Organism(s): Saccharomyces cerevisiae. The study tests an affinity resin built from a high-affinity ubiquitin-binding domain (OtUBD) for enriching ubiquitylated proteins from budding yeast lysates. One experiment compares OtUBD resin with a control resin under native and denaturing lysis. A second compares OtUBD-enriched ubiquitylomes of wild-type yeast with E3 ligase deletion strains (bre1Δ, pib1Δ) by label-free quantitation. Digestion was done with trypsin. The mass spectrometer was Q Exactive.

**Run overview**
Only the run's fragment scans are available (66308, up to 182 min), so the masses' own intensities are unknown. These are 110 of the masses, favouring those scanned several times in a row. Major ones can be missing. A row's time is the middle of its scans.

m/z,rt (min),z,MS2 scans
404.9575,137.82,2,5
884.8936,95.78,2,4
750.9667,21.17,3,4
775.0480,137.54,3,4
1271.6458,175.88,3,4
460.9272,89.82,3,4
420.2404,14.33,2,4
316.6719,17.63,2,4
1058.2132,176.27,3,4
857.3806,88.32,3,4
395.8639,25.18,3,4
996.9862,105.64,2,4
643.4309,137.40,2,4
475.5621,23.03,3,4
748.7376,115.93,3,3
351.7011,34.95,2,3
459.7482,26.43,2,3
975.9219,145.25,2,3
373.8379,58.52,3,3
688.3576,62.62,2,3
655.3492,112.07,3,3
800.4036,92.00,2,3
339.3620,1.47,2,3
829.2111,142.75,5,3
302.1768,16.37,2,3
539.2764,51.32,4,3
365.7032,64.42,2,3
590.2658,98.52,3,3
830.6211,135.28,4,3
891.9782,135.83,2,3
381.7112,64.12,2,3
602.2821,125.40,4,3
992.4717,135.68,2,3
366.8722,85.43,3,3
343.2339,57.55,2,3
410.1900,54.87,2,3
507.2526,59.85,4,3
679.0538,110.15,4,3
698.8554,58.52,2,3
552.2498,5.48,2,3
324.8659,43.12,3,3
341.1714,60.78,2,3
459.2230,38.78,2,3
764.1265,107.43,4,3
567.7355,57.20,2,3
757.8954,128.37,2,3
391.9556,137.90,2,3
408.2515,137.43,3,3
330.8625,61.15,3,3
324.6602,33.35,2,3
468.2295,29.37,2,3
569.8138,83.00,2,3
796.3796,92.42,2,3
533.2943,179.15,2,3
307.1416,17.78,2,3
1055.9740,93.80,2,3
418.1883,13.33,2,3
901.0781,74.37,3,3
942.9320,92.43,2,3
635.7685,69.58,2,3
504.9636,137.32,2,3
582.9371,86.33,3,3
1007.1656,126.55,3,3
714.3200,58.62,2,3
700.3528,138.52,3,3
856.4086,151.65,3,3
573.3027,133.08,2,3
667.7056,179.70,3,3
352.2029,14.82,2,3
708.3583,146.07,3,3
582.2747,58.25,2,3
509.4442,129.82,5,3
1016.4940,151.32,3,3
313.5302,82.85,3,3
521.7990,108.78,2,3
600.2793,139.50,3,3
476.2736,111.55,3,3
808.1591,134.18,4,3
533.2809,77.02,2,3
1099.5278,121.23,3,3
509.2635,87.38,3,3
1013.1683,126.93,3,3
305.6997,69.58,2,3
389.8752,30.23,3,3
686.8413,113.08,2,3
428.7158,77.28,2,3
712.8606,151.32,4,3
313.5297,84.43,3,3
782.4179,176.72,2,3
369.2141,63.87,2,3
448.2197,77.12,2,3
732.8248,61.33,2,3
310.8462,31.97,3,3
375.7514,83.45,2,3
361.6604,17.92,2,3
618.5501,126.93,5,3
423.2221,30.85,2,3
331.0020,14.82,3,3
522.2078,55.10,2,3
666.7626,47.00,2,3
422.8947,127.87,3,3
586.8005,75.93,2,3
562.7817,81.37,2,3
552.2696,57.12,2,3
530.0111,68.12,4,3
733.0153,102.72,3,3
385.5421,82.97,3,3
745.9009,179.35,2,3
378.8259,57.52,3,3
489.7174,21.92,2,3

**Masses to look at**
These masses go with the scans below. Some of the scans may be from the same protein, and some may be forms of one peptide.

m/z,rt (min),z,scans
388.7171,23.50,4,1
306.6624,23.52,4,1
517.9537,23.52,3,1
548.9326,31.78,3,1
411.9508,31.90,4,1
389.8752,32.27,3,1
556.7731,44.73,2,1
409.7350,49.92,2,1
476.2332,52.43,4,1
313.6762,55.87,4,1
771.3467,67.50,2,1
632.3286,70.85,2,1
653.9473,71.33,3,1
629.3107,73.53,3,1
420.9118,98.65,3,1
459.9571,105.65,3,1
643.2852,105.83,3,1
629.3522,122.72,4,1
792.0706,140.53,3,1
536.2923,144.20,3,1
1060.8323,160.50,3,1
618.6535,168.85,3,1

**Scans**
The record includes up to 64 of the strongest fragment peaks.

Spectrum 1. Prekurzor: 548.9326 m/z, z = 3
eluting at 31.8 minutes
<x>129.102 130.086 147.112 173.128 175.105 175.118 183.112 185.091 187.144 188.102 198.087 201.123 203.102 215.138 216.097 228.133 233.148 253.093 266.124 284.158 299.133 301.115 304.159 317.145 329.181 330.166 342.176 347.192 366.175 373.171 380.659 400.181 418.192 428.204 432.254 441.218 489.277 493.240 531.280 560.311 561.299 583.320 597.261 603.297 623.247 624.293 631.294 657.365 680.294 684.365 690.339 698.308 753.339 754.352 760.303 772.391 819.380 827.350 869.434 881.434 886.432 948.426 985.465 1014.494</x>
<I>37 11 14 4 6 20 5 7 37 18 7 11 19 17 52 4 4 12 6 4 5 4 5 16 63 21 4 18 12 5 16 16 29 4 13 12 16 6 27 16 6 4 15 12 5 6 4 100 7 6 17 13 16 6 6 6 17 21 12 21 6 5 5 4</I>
Peptide call: IDHAGHQNDPASQVR
Match probability: 99%
Protein: Repressible alkaline phosphatase (PHO8, P11491)
Peak assignments: 175.118: y(1), 201.123: a(2), 266.124: int. HAG, 329.181: y(6)^2, 366.175: b(3), 489.277: y(4), 560.311: y(5), 603.297: a(6), 631.294: b(6), 657.365: y(6), 772.391: y(7), 886.432: y(8), 1014.494: y(9)

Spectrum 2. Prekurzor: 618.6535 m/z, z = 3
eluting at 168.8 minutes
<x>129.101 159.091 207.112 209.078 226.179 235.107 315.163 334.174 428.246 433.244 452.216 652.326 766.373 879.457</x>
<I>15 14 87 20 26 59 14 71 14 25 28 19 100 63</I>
Peptide call: SFVVWDQIINSISSMK
Match probability: 90%
Protein: Aminopeptidase 2, mitochondrial (APE2, P32454)
Peak assignments: 129.101: y(1)-18, 159.091: Imm-W, 207.112: a(2), 235.107: b(2), 315.163: int. INS, 334.174: b(3), 428.246: int. IINS, 433.244: b(4), 452.216: y(4), 652.326: y(6), 766.373: y(7), 879.457: y(8)

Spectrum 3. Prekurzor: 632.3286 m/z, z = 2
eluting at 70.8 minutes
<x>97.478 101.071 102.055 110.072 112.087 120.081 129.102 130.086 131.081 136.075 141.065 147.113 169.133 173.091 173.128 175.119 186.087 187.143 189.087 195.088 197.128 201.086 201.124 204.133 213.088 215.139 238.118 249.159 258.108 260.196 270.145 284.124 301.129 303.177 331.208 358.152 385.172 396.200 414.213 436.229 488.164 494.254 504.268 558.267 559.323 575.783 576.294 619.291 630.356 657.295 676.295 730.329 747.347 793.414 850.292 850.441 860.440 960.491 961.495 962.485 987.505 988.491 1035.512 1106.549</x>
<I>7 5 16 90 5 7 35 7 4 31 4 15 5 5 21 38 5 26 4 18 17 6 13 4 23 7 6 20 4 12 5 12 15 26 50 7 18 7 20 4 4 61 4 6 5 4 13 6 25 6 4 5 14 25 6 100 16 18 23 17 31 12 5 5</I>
Peptide call: IYHGYALDGVR
Match probability: 99%
Protein: Putative zinc metalloproteinase YIL108W (YIL108W, P40483)
Peak assignments: 110.072: Imm-H, 112.087: Imm-R-17, 136.075: Imm-Y, 175.119: y(1), 195.088: int. HG, 249.159: a(2), 301.129: int. YH, 331.208: y(3), 358.152: int. YHG, 396.200: b(3)-18, 414.213: b(3), 494.254: y(9)^2, 559.323: y(5), 575.783: y(10)^2, 630.356: y(6), 793.414: y(7), 850.441: y(8), 987.505: y(9)

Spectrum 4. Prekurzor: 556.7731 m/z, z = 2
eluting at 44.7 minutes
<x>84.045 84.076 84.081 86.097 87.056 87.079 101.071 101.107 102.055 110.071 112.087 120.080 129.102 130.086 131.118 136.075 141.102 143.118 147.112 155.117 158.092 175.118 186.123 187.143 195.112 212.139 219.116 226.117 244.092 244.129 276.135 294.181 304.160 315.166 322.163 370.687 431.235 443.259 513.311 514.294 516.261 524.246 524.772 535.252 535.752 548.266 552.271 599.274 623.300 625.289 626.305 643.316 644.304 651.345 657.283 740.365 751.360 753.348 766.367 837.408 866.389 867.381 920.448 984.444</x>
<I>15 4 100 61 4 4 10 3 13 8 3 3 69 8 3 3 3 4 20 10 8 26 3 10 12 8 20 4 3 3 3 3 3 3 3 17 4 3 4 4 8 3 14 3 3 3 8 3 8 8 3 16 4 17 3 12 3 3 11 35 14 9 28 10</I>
Peptide call: KM[Oxidation]ADVTFER
Match probability: 99%
Protein: Vacuolar protein 8 (VAC8, P39968)
Peak assignments: 84.045: Imm-E-18, 84.081: Imm-K-17, 101.107: a(1), 102.055: Imm-E, 112.087: Imm-R-17, 120.080: Imm-F, 158.092: y(1)-17, 175.118: y(1), 212.139: b(2)-64, 276.135: b(2), 304.160: y(2), 524.772: p-64^2, 535.252: y(4)-17, 548.266: p-17^2, 552.271: y(4), 644.304: b(6)-18, 651.345: y(5), 766.367: y(6), 837.408: y(7), 920.448: y(8)-64, 984.444: y(8)

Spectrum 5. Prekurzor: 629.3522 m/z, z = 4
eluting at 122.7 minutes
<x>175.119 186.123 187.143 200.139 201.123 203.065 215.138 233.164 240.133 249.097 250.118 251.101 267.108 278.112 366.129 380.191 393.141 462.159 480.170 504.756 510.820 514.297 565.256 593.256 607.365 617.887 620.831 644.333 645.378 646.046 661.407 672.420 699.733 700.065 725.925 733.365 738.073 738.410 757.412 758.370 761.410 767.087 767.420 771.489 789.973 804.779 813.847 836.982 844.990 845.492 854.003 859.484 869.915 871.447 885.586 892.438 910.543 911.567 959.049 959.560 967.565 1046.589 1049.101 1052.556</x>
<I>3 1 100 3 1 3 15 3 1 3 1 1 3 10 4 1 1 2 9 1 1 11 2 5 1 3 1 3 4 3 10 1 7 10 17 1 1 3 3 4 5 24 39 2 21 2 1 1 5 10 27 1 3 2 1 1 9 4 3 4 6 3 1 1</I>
Peptide call: unassigned

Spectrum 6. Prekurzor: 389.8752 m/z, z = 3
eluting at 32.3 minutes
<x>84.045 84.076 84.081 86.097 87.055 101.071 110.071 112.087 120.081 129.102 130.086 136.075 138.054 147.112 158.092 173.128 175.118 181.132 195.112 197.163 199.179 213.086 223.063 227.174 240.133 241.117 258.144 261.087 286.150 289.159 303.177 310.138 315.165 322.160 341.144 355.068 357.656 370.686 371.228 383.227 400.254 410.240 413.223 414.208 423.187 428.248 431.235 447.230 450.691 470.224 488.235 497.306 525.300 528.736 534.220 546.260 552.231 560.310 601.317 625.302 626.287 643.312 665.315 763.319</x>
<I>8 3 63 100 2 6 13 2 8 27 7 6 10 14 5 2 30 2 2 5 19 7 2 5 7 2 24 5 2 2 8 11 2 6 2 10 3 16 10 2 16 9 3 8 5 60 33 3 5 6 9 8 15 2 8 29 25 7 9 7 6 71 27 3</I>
Peptide call: not identified

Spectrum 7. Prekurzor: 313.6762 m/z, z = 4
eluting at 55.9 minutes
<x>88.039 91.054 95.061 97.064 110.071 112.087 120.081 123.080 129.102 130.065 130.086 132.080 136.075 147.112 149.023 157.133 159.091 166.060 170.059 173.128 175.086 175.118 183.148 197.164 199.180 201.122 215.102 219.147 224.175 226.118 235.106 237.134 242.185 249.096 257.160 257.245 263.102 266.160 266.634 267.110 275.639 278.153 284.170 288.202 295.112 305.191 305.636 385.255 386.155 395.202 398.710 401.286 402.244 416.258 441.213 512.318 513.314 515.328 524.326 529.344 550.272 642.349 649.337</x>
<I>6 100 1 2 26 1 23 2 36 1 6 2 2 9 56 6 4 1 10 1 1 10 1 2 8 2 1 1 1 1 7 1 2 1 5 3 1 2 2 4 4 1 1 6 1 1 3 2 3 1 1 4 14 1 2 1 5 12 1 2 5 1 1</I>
Peptide call: KLVDFVHEHK
Match probability: 99%
Protein: Repressible alkaline phosphatase (PHO8, P11491)
Peak assignments: 88.039: Imm-D, 110.071: Imm-H, 120.081: Imm-F, 129.102: y(1)-18, 130.086: y(1)-17, 147.112: y(1), 224.175: b(2)-18, 242.185: b(2), 266.160: y(2)-18, 266.634: y(4)-18^2, 275.639: y(4)^2, 284.170: y(2), 395.202: y(3)-18, 398.710: y(6)^2, 550.272: y(4), 649.337: y(5)

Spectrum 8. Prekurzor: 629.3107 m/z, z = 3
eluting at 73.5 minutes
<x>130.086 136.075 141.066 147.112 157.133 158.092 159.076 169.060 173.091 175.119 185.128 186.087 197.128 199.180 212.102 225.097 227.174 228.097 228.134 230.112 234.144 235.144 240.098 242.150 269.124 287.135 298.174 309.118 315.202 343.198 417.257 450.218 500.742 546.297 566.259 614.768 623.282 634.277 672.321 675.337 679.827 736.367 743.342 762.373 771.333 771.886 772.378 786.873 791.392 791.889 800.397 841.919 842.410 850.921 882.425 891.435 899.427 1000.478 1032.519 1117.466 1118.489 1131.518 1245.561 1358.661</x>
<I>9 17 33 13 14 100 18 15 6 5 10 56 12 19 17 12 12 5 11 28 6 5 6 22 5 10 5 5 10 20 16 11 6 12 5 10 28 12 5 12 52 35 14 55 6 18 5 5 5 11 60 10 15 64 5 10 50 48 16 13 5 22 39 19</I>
Peptide call: NATGALLNMTHSEENRK
Match probability: 99%
Protein: Vacuolar protein 8 (VAC8, P39968)
Peak assignments: 130.086: y(1)-17, 141.066: int. TG-18, 147.112: y(1), 157.133: int. AL-28, 158.092: a(2), 159.076: int. TG, 169.060: b(2)-17, 173.091: int. AT, 185.128: int. AL, 186.087: b(2), 199.180: int. LL-28, 212.102: int. ATG-18, 225.097: int. HS, 227.174: int. LL, 228.134: int. LN, 230.112: int. ATG, 242.150: int. GAL, 269.124: b(3)-18, 287.135: b(3), 343.198: int. TGAL, 417.257: y(3), 450.218: y(7)^2, 500.742: y(8)^2, 546.297: y(4), 566.259: y(9)^2, 614.768: y(10)-17^2, 623.282: y(10)^2, 675.337: y(5), 679.827: y(11)^2, 736.367: y(12)^2, 762.373: y(6), 771.886: y(13)^2, 791.392: y(14)-18^2, 791.889: y(14)-17^2, 800.397: y(14)^2, 841.919: y(15)-18^2, 842.410: y(15)-17^2, 850.921: y(15)^2, 899.427: y(7), 1000.478: y(8), 1131.518: y(9), 1245.561: y(10)

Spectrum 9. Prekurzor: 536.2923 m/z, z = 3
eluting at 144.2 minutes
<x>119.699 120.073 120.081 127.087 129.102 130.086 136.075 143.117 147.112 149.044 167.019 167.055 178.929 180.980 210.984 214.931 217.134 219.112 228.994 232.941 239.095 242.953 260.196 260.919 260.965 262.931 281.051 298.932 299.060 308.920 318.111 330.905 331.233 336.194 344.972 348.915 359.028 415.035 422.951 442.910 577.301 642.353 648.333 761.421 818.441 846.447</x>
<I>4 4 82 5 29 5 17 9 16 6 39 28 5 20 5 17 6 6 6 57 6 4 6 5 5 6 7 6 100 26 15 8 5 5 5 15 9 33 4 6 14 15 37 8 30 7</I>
Peptide call: GKNTGALFGIAMDALK
Match probability: 99%
Protein: Putative zinc metalloproteinase YIL108W (YIL108W, P40483)
Peak assignments: 120.081: Imm-F, 129.102: y(1)-18, 130.086: y(1)-17, 147.112: y(1), 260.196: y(2), 318.111: int. AMD, 331.233: y(3), 577.301: y(5), 642.353: b(7), 648.333: y(6), 761.421: y(7), 818.441: y(8), 846.447: b(9)

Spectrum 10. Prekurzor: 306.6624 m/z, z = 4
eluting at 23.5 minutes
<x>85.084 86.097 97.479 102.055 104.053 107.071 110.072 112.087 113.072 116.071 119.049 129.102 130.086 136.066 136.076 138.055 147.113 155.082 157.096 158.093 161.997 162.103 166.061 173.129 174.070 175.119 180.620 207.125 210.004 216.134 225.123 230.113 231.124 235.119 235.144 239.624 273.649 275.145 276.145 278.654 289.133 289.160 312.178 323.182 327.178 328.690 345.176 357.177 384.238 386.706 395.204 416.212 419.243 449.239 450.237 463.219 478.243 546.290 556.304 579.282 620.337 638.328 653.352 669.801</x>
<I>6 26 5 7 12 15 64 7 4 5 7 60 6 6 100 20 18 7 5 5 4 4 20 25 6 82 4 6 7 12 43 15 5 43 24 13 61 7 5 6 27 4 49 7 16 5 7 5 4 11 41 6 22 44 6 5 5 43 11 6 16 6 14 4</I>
Peptide call: SKEAYVPHHR
Match probability: 99%
Protein: Serine/threonine-protein kinase HAL5 (HAL5, P38970)
Peak assignments: 102.055: Imm-E, 110.072: Imm-H, 112.087: Imm-R-17, 136.076: Imm-Y, 158.093: y(1)-17, 175.119: y(1), 207.125: int. PH-28, 216.134: b(2), 225.123: y(3)^2, 235.119: int. PH, 273.649: y(4)^2, 312.178: y(2), 323.182: y(5)^2, 345.176: b(3), 416.212: b(4), 449.239: y(3), 463.219: int. EAYV, 546.290: y(4), 579.282: b(5)

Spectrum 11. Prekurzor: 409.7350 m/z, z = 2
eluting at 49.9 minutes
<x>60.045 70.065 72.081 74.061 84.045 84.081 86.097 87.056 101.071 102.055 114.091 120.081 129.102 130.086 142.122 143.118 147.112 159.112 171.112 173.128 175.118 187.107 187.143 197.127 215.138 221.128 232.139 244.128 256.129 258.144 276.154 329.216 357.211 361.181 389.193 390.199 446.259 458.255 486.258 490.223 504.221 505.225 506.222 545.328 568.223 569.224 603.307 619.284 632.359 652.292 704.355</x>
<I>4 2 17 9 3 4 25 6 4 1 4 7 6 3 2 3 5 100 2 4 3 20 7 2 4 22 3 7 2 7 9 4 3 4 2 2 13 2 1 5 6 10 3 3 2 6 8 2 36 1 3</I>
Peptide call: SVSVGIEK
Match probability: 99%
Protein: Homoserine dehydrogenase (HOM6, P31116)
Peak assignments: 60.045: a(1), 72.081: Imm-V, 84.045: Imm-E-18, 84.081: Imm-K-17, 86.097: Imm-L/I, 102.055: Imm-E, 129.102: y(1)-18, 130.086: y(1)-17, 143.118: int. GI-28, 147.112: y(1), 159.112: a(2), 171.112: int. GI, 187.107: b(2), 244.128: int. SVG, 256.129: b(3)-18, 258.144: y(2)-18, 276.154: y(2), 357.211: y(7)-18^2, 446.259: y(4), 545.328: y(5), 632.359: y(6)

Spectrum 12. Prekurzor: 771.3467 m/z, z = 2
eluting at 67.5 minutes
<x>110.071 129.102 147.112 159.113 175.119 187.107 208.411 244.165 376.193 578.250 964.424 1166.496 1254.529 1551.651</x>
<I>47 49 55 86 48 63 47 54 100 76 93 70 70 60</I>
Peptide call: MRPMFVSDSDSNR
Match probability: 90%
Protein: Mannosyl phosphorylinositol ceramide synthase regulatory protein CSG2 (CSG2, P35206)
Peak assignments: 159.113: int. VS-28, 175.119: y(1), 187.107: int. VS, 376.193: y(3), 578.250: y(5), 964.424: b(8), 1166.496: b(10), 1254.529: y(11)

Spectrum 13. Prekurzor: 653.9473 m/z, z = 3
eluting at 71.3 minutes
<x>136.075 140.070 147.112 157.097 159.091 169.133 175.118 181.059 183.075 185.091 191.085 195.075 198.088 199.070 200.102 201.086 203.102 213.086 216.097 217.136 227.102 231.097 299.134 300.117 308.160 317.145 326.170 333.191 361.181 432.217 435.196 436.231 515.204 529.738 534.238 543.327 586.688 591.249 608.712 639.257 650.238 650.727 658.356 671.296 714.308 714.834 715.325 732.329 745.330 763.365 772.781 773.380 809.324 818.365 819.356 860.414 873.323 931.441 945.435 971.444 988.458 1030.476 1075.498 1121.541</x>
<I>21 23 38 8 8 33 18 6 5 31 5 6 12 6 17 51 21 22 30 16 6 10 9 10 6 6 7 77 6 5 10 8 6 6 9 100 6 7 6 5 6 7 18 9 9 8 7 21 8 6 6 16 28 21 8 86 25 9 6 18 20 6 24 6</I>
Peptide call: IMTEQEAQGVSM[Oxidation]GEM[Oxidation]MR
Match probability: 45%
Other candidates: IMTEQEAQGVSM[Oxidation]GEMM[Oxidation]R 40%
Protein: Polyamine transporter 3 (TPO3, Q06451)
Peak assignments for the leading candidate: 175.118: y(1), 217.136: a(2), 227.102: y(3)^2, 515.204: y(9)^2, 639.257: y(5), 714.308: b(6)-18, 732.329: b(6), 809.324: y(7)-64, 873.323: y(7), 988.458: b(9)

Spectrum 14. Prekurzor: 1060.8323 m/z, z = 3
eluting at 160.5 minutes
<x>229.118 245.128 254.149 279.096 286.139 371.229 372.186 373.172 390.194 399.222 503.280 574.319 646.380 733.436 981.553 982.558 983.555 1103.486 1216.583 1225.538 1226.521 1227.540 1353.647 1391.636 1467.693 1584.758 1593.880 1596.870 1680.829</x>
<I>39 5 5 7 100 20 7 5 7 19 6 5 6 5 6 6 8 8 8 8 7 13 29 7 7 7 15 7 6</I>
Peptide call: DLGIYDYTDSDLETLIHLDDNANAIQDK
Match probability: 90%
Protein: Repressible alkaline phosphatase (PHO8, P11491)
Peak assignments: 229.118: b(2), 279.096: int. YD, 286.139: b(3), 371.229: a(4), 372.186: y(3)-18, 373.172: y(3)-17, 390.194: y(3), 399.222: b(4), 503.280: y(4), 574.319: y(5), 1103.486: y(10), 1216.583: y(11), 1353.647: y(12), 1391.636: y(24)^2, 1467.693: y(26)-18^2, 1680.829: y(15)

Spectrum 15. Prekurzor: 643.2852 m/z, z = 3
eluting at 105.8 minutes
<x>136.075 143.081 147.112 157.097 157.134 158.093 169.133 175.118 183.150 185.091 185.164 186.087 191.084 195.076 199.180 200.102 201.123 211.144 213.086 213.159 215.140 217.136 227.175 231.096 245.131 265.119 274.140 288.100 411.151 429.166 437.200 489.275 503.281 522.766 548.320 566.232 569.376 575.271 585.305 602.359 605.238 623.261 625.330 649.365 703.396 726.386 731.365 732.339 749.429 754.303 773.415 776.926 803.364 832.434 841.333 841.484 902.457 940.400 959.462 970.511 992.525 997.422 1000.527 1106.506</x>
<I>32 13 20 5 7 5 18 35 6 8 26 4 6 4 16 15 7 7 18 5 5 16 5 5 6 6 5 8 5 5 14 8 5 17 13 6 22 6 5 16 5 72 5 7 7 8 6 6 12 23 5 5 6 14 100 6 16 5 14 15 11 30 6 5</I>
Peptide call: IMTEQEAQGVSMGEMMR
Match probability: 99%
Protein: Polyamine transporter 3 (TPO3, Q06451)
Peak assignments: 158.093: y(1)-17, 175.118: y(1), 217.136: a(2), 245.131: b(2), 437.200: y(3), 623.261: y(5), 754.303: y(6), 803.364: b(7), 841.333: y(7), 940.400: y(8), 997.422: y(9)

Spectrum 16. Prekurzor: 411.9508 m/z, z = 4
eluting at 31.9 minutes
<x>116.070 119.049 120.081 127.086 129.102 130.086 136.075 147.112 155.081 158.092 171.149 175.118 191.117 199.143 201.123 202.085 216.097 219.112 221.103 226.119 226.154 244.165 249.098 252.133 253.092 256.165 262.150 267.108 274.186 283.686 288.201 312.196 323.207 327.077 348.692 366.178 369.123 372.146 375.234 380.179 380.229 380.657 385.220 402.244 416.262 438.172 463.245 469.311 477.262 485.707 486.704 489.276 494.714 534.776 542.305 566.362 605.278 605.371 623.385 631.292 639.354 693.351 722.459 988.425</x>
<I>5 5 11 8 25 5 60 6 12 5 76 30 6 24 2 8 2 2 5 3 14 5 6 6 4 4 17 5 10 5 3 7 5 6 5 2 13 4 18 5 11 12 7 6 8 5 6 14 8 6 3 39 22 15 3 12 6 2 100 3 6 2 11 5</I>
The same neutral mass as scan 1, at another charge and at about the same time. The peaks in common include that scan's b(3), b(6), y(1) and y(4).
Peptide call: IDHAGHQNDPASQVR
Match probability: 99%
Protein: Repressible alkaline phosphatase (PHO8, P11491)
Peak assignments: 158.092: y(1)-17, 175.118: y(1), 201.123: a(2), 219.112: b(4)^2, 274.186: y(2), 366.178: b(3), 380.179: b(7)^2, 385.220: y(3)-17, 402.244: y(3), 485.707: b(9)-18^2, 489.276: y(4), 494.714: b(9)^2, 542.305: y(5)-18, 631.292: b(6), 639.354: y(6)-18, 988.425: b(9)

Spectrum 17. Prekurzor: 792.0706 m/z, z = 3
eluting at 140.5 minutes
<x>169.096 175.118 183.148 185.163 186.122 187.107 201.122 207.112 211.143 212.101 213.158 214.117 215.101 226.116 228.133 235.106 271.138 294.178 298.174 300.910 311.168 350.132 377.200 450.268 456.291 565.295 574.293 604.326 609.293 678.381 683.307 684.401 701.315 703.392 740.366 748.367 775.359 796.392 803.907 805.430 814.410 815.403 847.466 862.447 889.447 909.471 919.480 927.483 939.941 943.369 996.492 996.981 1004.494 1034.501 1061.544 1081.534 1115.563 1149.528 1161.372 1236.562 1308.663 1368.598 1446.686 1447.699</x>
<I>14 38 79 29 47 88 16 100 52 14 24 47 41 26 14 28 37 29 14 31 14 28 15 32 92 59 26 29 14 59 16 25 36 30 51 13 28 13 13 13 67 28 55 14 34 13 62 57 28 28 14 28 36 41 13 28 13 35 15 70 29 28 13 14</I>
Peptide call: GHELTYILPISDN[Deamidated]GGSTSEILR picked at isotope +1
Match probability: 90%
Protein: Uncharacterized protein YNL011C (YNL011C, P53980)
Peak assignments: 175.118: y(1), 298.174: int. PIS, 683.307: b(6)-18, 701.315: b(6), 796.392: b(7)-18, 805.430: y(7), 814.410: b(7), 862.447: y(8), 909.471: b(8)-18, 919.480: y(9), 927.483: b(8), 1034.501: y(10), 1081.534: y(20)-17^2, 1149.528: y(11), 1236.562: y(12), 1446.686: y(14), 1447.699: y(14) 13C

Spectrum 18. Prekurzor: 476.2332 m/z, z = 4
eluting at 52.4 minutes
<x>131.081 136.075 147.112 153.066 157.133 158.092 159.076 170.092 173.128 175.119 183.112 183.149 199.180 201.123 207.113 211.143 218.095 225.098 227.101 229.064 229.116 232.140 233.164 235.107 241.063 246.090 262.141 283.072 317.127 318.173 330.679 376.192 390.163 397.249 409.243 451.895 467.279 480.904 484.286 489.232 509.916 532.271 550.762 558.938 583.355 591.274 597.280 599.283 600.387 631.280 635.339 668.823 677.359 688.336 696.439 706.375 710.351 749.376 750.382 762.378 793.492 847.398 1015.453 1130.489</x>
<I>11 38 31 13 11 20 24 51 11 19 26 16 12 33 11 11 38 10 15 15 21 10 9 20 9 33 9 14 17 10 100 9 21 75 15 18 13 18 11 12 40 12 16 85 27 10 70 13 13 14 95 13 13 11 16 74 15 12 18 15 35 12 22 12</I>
Against scan 8, this peptide measures about 15.99 Da heavier. Shared peaks include scan 8's y(1) and y(6). Shifted by that mass, divided by the ion's charge: that scan's y(10)^2 to 631.280.
Peptide call: NATGALLNM[Oxidation]THSEENRK
Match probability: 60%
Protein: Vacuolar protein 8 (VAC8, P39968), if the peptide is right
Peak assignments: 147.112: y(1), 158.092: a(2), 599.283: y(10)-64^2, 631.280: y(10)^2, 762.378: y(6), 1130.489: y(9)-17

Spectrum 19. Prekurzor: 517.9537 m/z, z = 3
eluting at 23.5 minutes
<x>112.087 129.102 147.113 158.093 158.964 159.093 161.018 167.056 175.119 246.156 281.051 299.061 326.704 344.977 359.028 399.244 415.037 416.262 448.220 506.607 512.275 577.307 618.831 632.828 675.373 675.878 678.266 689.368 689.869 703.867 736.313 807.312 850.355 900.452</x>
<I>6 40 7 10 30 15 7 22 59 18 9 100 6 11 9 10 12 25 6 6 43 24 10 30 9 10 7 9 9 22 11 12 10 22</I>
Peptide call: KNRPRPSGNEGAIR
Match probability: 90%
Protein: Suppressor protein STM1 (STM1, P39015)
Peak assignments: 112.087: Imm-R-17, 158.093: y(1)-17, 175.119: y(1), 326.704: b(5)^2, 399.244: b(3), 416.262: y(4), 512.275: p-17^3, 577.307: y(11)^2, 632.828: b(12)^2, 689.368: b(13)^2, 689.869: b(13)^2 13C, 703.867: y(13)-17^2, 900.452: y(9)

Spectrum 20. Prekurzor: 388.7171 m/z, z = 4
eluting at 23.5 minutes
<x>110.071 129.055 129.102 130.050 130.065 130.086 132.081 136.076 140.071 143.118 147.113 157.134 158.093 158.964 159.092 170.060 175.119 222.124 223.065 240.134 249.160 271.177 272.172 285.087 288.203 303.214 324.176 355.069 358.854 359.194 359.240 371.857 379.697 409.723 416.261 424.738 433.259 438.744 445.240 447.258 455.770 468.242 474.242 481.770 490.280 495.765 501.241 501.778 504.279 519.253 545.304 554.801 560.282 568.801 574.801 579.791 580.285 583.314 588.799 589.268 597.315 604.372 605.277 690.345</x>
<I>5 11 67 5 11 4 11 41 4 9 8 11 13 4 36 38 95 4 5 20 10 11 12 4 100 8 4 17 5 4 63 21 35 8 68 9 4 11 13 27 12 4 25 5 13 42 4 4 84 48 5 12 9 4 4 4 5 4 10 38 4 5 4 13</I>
Peptide call: KNRPRPSGNEGAIR
Match probability: 90%
Protein: Suppressor protein STM1 (STM1, P39015)
Peak assignments: 158.093: y(1)-17, 175.119: y(1), 271.177: y(2)-17, 288.203: y(2), 359.240: y(3), 416.261: y(4), 438.744: b(8)-17^2, 447.258: b(8)^2, 495.765: b(9)-17^2, 504.279: b(9)^2, 545.304: y(5), 560.282: b(10)-17^2, 568.801: b(10)^2, 588.799: b(11)-17^2, 597.315: b(11)^2

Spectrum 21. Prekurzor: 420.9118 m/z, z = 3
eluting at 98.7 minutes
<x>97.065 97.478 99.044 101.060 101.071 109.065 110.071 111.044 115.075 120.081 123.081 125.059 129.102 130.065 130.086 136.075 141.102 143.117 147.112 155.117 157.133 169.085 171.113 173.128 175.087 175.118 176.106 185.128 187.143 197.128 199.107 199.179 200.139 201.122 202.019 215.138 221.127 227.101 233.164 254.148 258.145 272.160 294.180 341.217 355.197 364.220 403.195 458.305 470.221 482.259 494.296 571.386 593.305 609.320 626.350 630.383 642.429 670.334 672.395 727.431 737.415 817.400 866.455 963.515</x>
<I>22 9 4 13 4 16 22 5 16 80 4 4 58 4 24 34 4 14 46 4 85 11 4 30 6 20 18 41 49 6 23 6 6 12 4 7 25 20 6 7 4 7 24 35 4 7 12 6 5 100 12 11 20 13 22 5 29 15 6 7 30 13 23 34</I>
Peptide call: IAIPEKDSLFK
Match probability: 99%
Protein: Serine/threonine-protein kinase HAL5 (HAL5, P38970)
Peak assignments: 120.081: Imm-F, 129.102: y(1)-18, 130.086: y(1)-17, 147.112: y(1), 157.133: a(2), 185.128: b(2), 199.107: int. PE-28, 227.101: int. PE, 258.145: int. EK, 294.180: y(2), 355.197: int. PEK, 470.221: int. PEKD, 482.259: y(8)^2, 494.296: y(4), 609.320: y(5), 670.334: int. PEKDSL, 737.415: y(6), 866.455: y(7), 963.515: y(8)
Further peaks fit a co-eluting peptide: SIAIIIGR [z=2] - 175.118: y(1), 201.122: b(2), 272.160: b(3), 458.305: y(4), 571.386: y(5), 642.429: y(6)

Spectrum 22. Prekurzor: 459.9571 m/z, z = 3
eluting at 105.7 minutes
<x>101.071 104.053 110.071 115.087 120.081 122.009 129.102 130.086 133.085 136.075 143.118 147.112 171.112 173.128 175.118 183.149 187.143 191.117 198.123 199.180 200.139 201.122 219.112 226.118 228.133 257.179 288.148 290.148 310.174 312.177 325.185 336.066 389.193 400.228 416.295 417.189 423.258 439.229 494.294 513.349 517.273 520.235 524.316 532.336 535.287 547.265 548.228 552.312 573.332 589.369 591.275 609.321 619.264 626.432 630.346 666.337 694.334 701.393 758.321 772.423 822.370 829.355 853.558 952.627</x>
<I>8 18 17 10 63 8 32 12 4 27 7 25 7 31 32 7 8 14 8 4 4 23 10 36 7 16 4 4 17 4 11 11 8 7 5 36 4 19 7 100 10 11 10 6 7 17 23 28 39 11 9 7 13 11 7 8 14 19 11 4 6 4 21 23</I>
Peptide call: LSPQVNLLPIKR
Match probability: 99%
Protein: Origin recognition complex subunit 4 (ORC4, P54791)
Peak assignments: 101.071: Imm-Q, 173.128: a(2), 175.118: y(1), 200.139: y(3)-17^2, 201.122: b(2), 257.179: y(4)^2, 325.185: int. PQV, 416.295: y(3), 439.229: int. PQVN, 513.349: y(4), 532.336: y(9)-17^2, 552.312: int. PQVNL, 589.369: y(10)^2, 626.432: y(5), 853.558: y(7), 952.627: y(8)

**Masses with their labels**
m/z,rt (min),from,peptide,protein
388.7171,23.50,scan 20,KNRPRPSGNEGAIR,STM1
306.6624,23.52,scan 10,SKEAYVPHHR,HAL5
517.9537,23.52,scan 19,KNRPRPSGNEGAIR,STM1
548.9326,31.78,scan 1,IDHAGHQNDPASQVR,PHO8
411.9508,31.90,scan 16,IDHAGHQNDPASQVR,PHO8
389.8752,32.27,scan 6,not assigned,-
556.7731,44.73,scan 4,KM[Oxidation]ADVTFER,VAC8
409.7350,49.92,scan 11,SVSVGIEK,HOM6
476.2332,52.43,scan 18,NATGALLNM[Oxidation]THSEENRK (uncertain),"VAC8, if the peptide is right"
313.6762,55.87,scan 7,KLVDFVHEHK,PHO8
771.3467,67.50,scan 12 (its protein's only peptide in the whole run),MRPMFVSDSDSNR,CSG2 (rests on one peptide)
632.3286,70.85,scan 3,IYHGYALDGVR,YIL108W
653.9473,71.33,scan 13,IMTEQEAQGVSM[Oxidation]GEM[Oxidation]MR (site uncertain),TPO3
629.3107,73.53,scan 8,NATGALLNMTHSEENRK,VAC8
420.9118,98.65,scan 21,IAIPEKDSLFK,HAL5
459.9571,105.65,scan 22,LSPQVNLLPIKR,ORC4
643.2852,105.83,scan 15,IMTEQEAQGVSMGEMMR,TPO3
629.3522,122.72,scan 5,not assigned,-
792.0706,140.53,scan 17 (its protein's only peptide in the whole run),GHELTYILPISDN[Deamidated]GGSTSEILR picked at isotope +1,YNL011C (rests on one peptide)
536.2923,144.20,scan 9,GKNTGALFGIAMDALK,YIL108W
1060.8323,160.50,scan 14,DLGIYDYTDSDLETLIHLDDNANAIQDK,PHO8
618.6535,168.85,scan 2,SFVVWDQIINSISSMK,APE2

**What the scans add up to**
- Scans 1, 7, 14 and 16: 3 peptides of Repressible alkaline phosphatase (PHO8, P11491). These scans cover residues 329-343, 412-421 and 439-466 of its 566 residues.
- Scans 3 and 9: 2 peptides of Putative zinc metalloproteinase YIL108W (YIL108W, P40483). These scans cover residues 203-218 and 552-562 of its 696 residues.
- Scans 4 and 8: 2 peptides of Vacuolar protein 8 (VAC8, P39968). These scans cover residues 186-202 and 515-523 of its 578 residues. Scan 18 may belong here too.
- Scans 10 and 21: 2 peptides of Serine/threonine-protein kinase HAL5 (HAL5, P38970). These scans cover residues 146-155 and 771-781 of its 855 residues.